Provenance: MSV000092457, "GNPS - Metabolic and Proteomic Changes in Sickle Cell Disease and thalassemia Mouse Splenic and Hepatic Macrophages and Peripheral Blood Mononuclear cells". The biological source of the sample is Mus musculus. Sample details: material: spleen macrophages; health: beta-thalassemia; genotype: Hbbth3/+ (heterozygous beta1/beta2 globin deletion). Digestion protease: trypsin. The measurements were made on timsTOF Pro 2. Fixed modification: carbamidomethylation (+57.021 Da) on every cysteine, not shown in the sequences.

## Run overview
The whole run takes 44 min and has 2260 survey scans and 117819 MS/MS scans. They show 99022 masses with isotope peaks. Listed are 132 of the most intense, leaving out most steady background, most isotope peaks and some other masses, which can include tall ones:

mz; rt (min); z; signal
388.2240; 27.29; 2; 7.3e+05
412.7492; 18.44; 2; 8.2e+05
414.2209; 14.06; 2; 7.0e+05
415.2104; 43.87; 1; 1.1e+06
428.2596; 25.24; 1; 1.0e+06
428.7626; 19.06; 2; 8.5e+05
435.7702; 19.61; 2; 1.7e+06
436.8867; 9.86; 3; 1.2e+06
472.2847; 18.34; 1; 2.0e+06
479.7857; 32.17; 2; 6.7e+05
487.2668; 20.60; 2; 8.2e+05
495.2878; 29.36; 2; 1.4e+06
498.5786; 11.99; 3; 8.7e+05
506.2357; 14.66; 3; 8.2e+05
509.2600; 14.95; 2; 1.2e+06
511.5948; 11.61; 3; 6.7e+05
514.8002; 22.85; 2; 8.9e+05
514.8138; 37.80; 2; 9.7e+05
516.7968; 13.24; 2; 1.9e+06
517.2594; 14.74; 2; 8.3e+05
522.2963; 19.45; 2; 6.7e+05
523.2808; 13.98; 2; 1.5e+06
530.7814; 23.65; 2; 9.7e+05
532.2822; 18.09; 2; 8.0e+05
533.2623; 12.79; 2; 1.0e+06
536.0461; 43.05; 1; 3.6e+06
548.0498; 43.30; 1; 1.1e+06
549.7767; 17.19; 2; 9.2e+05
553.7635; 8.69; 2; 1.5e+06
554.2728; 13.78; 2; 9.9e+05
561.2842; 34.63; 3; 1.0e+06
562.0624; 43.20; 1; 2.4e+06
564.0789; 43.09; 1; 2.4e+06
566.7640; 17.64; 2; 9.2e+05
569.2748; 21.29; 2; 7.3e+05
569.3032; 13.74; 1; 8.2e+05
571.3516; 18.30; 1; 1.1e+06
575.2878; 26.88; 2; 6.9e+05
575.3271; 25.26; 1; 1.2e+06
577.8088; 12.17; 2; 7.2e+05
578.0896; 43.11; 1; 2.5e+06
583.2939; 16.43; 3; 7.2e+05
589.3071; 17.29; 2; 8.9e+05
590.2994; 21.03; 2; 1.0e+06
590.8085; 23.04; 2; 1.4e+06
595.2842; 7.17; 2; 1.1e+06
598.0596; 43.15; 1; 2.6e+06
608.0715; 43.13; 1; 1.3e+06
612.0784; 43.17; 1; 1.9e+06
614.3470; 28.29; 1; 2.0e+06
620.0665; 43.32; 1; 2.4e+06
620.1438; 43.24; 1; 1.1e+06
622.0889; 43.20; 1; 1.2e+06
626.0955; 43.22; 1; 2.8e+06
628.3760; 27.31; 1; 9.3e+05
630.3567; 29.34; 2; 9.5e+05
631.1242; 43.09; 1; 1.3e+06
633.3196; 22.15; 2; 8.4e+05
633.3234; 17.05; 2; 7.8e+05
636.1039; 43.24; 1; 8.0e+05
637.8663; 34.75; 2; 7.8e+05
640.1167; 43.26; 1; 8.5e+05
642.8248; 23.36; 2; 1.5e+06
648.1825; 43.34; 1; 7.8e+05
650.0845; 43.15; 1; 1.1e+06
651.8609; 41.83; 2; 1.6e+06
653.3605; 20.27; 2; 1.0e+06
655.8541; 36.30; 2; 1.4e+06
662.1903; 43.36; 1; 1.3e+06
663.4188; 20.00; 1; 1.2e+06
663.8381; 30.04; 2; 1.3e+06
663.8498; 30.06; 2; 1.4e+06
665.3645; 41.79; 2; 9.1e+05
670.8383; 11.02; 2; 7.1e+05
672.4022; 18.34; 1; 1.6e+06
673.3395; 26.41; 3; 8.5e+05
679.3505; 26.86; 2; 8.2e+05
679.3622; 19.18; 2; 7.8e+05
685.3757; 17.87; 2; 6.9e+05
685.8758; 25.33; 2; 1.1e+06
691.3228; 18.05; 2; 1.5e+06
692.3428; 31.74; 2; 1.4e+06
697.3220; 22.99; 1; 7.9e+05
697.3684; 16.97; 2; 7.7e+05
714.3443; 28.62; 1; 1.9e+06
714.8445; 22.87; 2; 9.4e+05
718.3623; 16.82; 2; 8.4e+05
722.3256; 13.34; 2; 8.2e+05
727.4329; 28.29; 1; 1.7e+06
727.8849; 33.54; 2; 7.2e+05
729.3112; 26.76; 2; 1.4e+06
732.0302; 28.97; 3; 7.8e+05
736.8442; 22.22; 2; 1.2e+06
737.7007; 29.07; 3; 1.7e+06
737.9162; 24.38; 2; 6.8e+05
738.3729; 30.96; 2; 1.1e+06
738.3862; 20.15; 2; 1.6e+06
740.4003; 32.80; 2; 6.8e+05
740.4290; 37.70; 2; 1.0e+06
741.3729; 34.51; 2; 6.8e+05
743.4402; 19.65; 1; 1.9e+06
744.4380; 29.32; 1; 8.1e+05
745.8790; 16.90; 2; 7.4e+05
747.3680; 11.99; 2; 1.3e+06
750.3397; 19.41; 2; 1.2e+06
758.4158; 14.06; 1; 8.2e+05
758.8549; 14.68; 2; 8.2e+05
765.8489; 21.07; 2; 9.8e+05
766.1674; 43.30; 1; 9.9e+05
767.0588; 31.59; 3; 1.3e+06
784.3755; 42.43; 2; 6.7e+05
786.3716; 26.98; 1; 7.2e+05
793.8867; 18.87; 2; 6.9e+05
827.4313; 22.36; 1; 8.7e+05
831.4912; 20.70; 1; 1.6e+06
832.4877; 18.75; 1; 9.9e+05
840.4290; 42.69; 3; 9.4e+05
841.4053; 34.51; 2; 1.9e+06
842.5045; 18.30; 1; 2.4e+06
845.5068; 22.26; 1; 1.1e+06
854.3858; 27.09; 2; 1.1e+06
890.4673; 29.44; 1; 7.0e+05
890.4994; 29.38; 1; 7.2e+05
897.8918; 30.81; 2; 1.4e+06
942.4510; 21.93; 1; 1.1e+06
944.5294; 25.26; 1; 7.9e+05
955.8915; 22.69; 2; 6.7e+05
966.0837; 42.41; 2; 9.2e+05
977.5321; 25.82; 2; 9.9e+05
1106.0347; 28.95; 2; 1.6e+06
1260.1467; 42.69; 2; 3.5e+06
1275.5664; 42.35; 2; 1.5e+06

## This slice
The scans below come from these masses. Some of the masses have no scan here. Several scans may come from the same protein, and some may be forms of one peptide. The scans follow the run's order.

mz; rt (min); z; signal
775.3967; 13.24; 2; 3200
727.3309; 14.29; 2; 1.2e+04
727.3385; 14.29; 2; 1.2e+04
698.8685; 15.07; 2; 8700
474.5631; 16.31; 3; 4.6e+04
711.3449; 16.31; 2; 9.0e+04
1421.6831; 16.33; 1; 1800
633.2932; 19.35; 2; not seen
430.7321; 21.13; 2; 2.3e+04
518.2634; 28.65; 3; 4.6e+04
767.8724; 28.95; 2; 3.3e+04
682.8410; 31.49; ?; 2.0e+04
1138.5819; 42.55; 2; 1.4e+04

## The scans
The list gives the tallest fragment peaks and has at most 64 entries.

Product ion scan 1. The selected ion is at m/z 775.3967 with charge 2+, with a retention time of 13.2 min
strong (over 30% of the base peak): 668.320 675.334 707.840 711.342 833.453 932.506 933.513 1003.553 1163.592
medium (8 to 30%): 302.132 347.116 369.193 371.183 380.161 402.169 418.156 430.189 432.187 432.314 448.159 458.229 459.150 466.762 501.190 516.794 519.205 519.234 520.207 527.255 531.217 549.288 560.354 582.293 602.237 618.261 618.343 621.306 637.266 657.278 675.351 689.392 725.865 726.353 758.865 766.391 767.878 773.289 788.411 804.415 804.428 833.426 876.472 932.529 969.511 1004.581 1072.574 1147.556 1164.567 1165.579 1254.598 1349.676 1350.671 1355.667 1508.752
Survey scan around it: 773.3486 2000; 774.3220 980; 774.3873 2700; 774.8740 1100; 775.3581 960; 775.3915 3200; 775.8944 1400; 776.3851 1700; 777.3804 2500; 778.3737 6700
Rank 1: VTWCAVGSEEKRK
Estimated probability: 0.99
Other candidates: n/a
Protein: Lactotransferrin (Ltf, P08071)
Peak assignments:
mz,ion
560.354,y4
689.392,y5
833.453,y7
932.506,y8
466.762,y8²⁺
1003.553,y9
1163.592,y10
582.293,y10²⁺
1349.676,y11
675.334,y11²⁺
725.865,y12²⁺
618.261,b5
369.193,b3-H2O
766.391,parent-H2O²⁺
418.156,int. WCA
519.205,int. TWCA
933.513,y8 isotope
1350.671,y11 isotope

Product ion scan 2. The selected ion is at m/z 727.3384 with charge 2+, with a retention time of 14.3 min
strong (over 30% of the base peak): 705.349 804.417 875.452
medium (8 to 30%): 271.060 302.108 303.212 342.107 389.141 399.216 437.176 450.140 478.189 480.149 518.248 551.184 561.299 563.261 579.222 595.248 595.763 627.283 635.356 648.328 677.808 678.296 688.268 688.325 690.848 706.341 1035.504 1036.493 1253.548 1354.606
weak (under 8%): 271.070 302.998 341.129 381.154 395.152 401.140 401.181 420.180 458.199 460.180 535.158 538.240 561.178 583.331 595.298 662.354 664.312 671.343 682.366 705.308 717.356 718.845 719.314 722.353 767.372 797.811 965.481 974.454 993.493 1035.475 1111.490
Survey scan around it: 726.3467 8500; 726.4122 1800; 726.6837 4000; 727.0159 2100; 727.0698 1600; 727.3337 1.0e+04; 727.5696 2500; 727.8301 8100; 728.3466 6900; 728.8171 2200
Relative to scan 1, this peptide measures about 96.12 Da lighter. Shifted by that mass, divided by the ion's charge: that scan's y11 to 1253.548 (y10 here), y11²⁺ to 627.283 (y10²⁺ here), y12²⁺ to 677.808 (y11²⁺ here).
Rank 1: VTW[+31.9898]CAVGSEEKR
Estimated probability: 0.90
Other candidates: n/a
Protein: Lactotransferrin (Ltf, P08071)
Peak assignments:
mz,ion
303.212,y2
561.299,y4
648.328,y5
705.349,y6
804.417,y7
875.452,y8
1035.475,y9
518.248,y9²⁺
1253.548,y10
627.283,y10²⁺
1354.606,y11
677.808,y11²⁺
579.222,b4
688.325,y6-NH3
401.181,b3-H2O
450.140,int. W[+31.9898]CA
480.149,int. TW[+31.9898]C

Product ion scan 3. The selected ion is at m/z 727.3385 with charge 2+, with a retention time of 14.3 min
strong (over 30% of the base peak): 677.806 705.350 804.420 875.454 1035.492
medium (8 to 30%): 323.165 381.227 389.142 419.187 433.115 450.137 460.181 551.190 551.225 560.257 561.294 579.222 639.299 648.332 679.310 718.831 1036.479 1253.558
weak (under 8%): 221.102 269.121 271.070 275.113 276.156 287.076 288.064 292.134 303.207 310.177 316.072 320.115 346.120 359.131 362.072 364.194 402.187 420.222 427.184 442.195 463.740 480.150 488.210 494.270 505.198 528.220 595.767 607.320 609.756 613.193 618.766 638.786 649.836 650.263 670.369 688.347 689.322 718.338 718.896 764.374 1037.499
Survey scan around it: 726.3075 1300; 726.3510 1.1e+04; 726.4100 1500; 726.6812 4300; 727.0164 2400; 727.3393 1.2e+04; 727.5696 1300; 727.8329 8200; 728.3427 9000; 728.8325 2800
Same precursor as scan 2 and at about the same time. The peaks in common include scan 2's y4, y5, y6, y7, y8, y9, y10 and y11²⁺.
Rank 1: VTW[+31.9898]CAVGSEEKR
Estimated probability: 0.90
Other candidates: n/a
Protein: Lactotransferrin (Ltf, P08071)
Peak assignments:
mz,ion
561.294,y4
648.332,y5
705.350,y6
804.420,y7
875.454,y8
1035.492,y9
1253.558,y10
677.806,y11²⁺
419.187,b3
579.222,b4
650.263,b5
618.766,y10-NH3²⁺
551.225,a4
718.338,parent-H2O²⁺
718.831,parent-NH3²⁺
551.190,int. TW[+31.9898]CA

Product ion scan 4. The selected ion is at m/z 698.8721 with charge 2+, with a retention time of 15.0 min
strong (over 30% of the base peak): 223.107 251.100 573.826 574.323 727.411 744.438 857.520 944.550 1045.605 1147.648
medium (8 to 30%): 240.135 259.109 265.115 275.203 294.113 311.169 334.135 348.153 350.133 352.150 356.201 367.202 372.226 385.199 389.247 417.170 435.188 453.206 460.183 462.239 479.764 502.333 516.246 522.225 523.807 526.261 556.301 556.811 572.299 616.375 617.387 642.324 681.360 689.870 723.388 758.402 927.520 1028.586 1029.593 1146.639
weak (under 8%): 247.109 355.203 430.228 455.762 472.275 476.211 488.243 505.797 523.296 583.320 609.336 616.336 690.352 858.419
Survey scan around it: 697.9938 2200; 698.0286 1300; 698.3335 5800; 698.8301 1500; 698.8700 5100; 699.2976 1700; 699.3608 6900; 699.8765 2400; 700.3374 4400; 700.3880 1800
Rank 1: SYTTSIQNLNKK
Estimated probability: 0.99
Other candidates: n/a
Protein: Lactotransferrin (Ltf, P08071)
Peak assignments:
mz,ion
275.203,y2
389.247,y3
502.333,y4
616.375,y5
744.438,y6
857.520,y7
944.550,y8
1045.605,y9
523.296,y9²⁺
1146.639,y10
573.826,y10²⁺
251.100,b2
352.150,b3
453.206,b4
372.226,y3-NH3
727.411,y6-NH3
927.520,y8-NH3
1028.586,y9-NH3
334.135,b3-H2O
435.188,b4-H2O
522.225,b5-H2O
223.107,a2
689.870,parent-H2O²⁺
690.352,parent-NH3²⁺
430.228,int. TSIQ
574.323,y10²⁺ isotope

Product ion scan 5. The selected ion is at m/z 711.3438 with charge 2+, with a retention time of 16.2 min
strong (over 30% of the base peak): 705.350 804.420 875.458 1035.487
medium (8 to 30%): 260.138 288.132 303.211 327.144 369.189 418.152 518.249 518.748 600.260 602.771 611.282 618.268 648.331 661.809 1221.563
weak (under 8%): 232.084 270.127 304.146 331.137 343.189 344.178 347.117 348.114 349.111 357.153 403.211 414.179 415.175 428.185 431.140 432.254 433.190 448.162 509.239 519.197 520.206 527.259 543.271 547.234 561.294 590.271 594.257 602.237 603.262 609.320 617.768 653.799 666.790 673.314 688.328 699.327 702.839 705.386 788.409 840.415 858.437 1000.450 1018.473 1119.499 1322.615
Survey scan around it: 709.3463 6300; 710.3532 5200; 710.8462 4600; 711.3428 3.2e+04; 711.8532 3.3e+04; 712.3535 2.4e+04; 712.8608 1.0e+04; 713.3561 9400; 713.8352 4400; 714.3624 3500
Against scan 2, the neutral mass is about 31.99 Da lighter. Shared peaks include that scan's y2, y4, y5, y6, y7, y8, y9 and y9²⁺. Moved by the same mass, divided by the ion's charge: scan 2's b4 to 547.234, y10 to 1221.563, y10²⁺ to 611.282, y11 to 1322.615, y11²⁺ to 661.809.
Rank 1: VTWCAVGSEEKR
Estimated probability: 0.99
Other candidates: n/a
Protein: Lactotransferrin (Ltf, P08071)
Peak assignments:
mz,ion
303.211,y2
432.254,y3
561.294,y4
648.331,y5
705.350,y6
804.420,y7
875.458,y8
1035.487,y9
518.249,y9²⁺
1221.563,y10
611.282,y10²⁺
1322.615,y11
661.809,y11²⁺
547.234,b4
618.268,b5
688.328,y6-NH3
344.178,y6-H2O²⁺
858.437,y8-NH3
1018.473,y9-NH3
509.239,y9-H2O²⁺
602.771,y10-NH3²⁺
369.189,b3-H2O
600.260,b5-H2O
699.327,b6-H2O
590.271,a5
702.839,parent-NH3²⁺
260.138,int. TW-CO
288.132,int. TW
347.117,int. WC
418.152,int. WCA
448.162,int. TWC
519.197,int. TWCA
518.748,y9²⁺ isotope

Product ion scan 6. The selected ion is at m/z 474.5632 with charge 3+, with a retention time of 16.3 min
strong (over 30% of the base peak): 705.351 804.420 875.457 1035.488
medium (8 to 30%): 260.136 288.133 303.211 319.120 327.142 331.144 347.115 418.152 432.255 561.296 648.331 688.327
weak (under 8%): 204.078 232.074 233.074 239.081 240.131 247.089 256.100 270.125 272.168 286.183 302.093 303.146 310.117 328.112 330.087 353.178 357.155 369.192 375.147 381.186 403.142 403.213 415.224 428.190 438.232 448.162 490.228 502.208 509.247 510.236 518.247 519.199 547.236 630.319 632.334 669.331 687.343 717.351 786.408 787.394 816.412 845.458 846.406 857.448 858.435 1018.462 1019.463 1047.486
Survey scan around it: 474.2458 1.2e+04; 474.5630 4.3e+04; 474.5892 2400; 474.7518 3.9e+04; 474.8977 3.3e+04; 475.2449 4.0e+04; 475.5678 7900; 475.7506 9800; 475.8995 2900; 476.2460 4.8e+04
The same neutral mass as scan 5, in a different charge state and at about the same time. The peaks in common include scan 5's y3, y4, y5, y6, y7, y8, y9 and y9²⁺.
Rank 1: VTWCAVGSEEKR
Estimated probability: 0.99
Other candidates: n/a
Protein: Lactotransferrin (Ltf, P08071)
Peak assignments:
mz,ion
303.211,y2
432.255,y3
561.296,y4
648.331,y5
705.351,y6
353.178,y6²⁺
804.420,y7
875.457,y8
438.232,y8²⁺
1035.488,y9
518.247,y9²⁺
547.236,b4
286.183,y2-NH3
415.224,y3-NH3
630.319,y5-H2O
687.343,y6-H2O
688.327,y6-NH3
786.408,y7-H2O
787.394,y7-NH3
857.448,y8-H2O
858.435,y8-NH3
1018.462,y9-NH3
509.247,y9-H2O²⁺
369.192,b3-H2O
204.078,int. CA-CO
232.074,int. CA
270.125,int. TW-H2O
288.133,int. TW
319.120,int. WC-CO
331.144,int. CAV
347.115,int. WC
418.152,int. WCA
448.162,int. TWC
519.199,int. TWCA

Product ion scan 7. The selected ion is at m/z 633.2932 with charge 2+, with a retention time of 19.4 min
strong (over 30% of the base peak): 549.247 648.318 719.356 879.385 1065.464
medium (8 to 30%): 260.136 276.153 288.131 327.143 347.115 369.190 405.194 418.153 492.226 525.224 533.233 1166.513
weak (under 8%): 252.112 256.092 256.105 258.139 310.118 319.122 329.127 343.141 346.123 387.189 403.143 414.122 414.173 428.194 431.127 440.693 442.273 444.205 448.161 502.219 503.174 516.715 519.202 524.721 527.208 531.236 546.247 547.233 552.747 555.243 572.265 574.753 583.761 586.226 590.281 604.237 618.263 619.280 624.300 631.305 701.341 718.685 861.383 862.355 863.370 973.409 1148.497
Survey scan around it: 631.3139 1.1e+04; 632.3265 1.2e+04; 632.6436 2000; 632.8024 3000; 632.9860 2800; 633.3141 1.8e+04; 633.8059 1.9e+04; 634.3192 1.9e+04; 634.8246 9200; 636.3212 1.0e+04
Against scan 6, this peptide measures about 156.10 Da lighter. The peaks in common include scan 6's b4. Moved by the same mass: that scan's y3 to 276.153 (y2 here), y4 to 405.194 (y3 here), y5 to 492.226 (y4 here), y6 to 549.247 (y5 here), y7 to 648.318 (y6 here).
Rank 1: VTWCAVGSEEK
Estimated probability: 0.99
Other candidates: n/a
Protein: Lactotransferrin (Ltf, P08071)
Peak assignments:
mz,ion
276.153,y2
405.194,y3
492.226,y4
549.247,y5
648.318,y6
719.356,y7
879.385,y8
1065.464,y9
533.233,y9²⁺
1166.513,y10
583.761,y10²⁺
547.233,b4
618.263,b5
861.383,b8
258.139,y2-H2O
387.189,y3-H2O
531.236,y5-H2O
701.341,y7-H2O
862.355,y8-NH3
524.721,y9-NH3²⁺
1148.497,y10-H2O
574.753,y10-H2O²⁺
369.190,b3-H2O
624.300,parent-H2O²⁺
260.136,int. TW-CO
288.131,int. TW
319.122,int. WC-CO
346.123,int. SEE
347.115,int. WC
403.143,int. GSEE
418.153,int. WCA
448.161,int. TWC
519.202,int. TWCA
525.224,y9-NH3²⁺ isotope

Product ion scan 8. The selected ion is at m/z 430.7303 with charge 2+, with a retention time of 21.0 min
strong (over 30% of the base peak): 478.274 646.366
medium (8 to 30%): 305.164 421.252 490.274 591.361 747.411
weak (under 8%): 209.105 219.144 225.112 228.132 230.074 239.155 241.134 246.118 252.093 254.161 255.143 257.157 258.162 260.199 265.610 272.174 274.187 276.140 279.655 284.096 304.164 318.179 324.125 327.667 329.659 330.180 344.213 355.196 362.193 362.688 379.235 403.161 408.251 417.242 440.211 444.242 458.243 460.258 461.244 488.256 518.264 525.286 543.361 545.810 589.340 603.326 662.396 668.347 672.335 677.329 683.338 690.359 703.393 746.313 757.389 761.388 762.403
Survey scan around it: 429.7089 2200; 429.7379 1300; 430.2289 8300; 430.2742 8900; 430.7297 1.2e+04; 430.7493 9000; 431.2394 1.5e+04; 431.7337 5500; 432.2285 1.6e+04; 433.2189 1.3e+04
Rank 1: [-18.0106]-ESAIGFVR
Estimated probability: 0.70
Other candidates: n/a
Protein: Lactotransferrin (Ltf, P08071), if the peptide is right
Peak assignments:
mz,ion
274.187,y2
421.252,y3
478.274,y4
591.361,y5
662.396,y6
440.211,b5
257.157,y2-NH3
461.244,y4-NH3
252.093,b3-H2O
304.164,int. GFV
318.179,int. IGF

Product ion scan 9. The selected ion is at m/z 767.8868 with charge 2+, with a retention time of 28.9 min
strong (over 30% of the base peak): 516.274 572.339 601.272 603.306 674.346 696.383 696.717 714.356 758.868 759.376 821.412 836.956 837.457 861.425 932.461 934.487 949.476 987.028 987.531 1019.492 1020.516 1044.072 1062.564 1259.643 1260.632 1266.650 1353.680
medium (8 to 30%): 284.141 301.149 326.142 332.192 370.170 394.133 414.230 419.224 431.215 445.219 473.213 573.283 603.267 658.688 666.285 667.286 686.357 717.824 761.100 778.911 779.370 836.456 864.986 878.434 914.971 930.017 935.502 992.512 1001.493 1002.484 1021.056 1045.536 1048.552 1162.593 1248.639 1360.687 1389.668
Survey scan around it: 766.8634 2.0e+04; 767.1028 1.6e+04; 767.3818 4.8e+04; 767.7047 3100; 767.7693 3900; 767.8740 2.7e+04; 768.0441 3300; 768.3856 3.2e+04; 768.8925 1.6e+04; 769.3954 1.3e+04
Rank 1: QAS[-18.0106]GFQLFASPSGQK
Estimated probability: 0.55
Other candidates: n/a
Protein: Lactotransferrin (Ltf, P08071), if the peptide is right
Peak assignments:
mz,ion
332.192,y3
419.224,y4
516.274,y5
603.306,y6
674.346,y7
821.412,y8
1062.564,y10
1266.650,y12
326.142,b4
473.213,b5
601.272,b6
714.356,b7
861.425,b8
932.461,b9
1019.492,b10
1045.536,y10-NH3
1248.639,y12-H2O
1389.668,y14-NH3
445.219,a5
686.357,a7
759.376,parent-NH3²⁺
370.170,int. PSGQ

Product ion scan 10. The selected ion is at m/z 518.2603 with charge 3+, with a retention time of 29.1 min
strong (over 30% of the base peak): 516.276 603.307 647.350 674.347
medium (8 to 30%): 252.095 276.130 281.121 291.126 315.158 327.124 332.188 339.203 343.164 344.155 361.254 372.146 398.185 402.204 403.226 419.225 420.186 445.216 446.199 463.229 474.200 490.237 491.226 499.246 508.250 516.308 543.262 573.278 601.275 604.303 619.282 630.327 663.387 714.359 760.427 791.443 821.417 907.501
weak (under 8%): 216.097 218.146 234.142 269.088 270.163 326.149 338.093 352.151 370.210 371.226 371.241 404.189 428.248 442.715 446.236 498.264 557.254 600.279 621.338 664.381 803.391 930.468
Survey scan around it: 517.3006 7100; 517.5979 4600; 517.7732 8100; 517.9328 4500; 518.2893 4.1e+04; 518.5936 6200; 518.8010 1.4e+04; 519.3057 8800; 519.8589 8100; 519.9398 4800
Rank 1: QASGFQLFASPSGQK
Estimated probability: 0.99
Other candidates: n/a
Protein: Lactotransferrin (Ltf, P08071)
Peak assignments:
mz,ion
332.188,y3
419.225,y4
516.276,y5
603.307,y6
674.347,y7
821.417,y8
344.155,b4
491.226,b5
619.282,b6
402.204,y4-NH3
498.264,y5-H2O
499.246,y5-NH3
803.391,y8-H2O
326.149,b4-H2O
327.124,b4-NH3
474.200,b5-NH3
601.275,b6-H2O
714.359,b7-H2O
463.229,a5
216.097,int. ASG
343.164,int. ASPS
420.186,int. SGFQ
446.236,int. GFQL

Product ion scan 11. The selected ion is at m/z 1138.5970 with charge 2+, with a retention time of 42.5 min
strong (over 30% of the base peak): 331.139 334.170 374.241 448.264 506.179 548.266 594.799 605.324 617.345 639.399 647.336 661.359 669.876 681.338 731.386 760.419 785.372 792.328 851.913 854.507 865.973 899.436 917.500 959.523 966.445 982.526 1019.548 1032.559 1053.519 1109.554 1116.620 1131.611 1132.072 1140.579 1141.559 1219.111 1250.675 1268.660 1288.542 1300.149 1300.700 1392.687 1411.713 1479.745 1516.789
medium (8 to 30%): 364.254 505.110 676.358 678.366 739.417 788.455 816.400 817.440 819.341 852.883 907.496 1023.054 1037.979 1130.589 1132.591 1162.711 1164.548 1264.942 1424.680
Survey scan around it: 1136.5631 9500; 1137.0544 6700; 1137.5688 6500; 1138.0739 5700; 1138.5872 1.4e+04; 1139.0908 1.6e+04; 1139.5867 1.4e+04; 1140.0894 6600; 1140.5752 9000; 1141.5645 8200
Rank 1: VDVGLYLTFSYTTSIQNLNK
Estimated probability: 0.90
Other candidates: n/a
Protein: Lactotransferrin (Ltf, P08071)
Peak assignments:
mz,ion
374.241,y3
917.500,y8
1268.660,y11
1516.789,y13
647.336,b6
760.419,b7

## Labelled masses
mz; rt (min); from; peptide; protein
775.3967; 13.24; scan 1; VTWCAVGSEEKRK; Ltf
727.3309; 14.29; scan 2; VTW[+31.9898]CAVGSEEKR; Ltf
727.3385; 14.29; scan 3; VTW[+31.9898]CAVGSEEKR; Ltf
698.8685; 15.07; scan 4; SYTTSIQNLNKK; Ltf
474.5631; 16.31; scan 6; VTWCAVGSEEKR; Ltf
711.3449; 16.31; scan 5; VTWCAVGSEEKR; Ltf
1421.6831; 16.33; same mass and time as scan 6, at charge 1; VTWCAVGSEEKR; Ltf
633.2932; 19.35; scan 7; VTWCAVGSEEK; Ltf
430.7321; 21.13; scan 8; [-18.0106]-ESAIGFVR (uncertain); Ltf, if the peptide is right
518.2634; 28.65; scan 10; QASGFQLFASPSGQK; Ltf
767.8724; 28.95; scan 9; QAS[-18.0106]GFQLFASPSGQK (uncertain); Ltf, if the peptide is right
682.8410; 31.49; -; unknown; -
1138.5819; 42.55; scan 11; VDVGLYLTFSYTTSIQNLNK; Ltf

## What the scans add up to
- Scans 1, 2, 3, 4, 5, 6, 7, 10 and 11: 6 peptides of Lactotransferrin (Ltf, P08071). These scans cover residues 300-314, 332-352 and 363-375 of its 707 residues. Scans 8 and 9 may belong here too.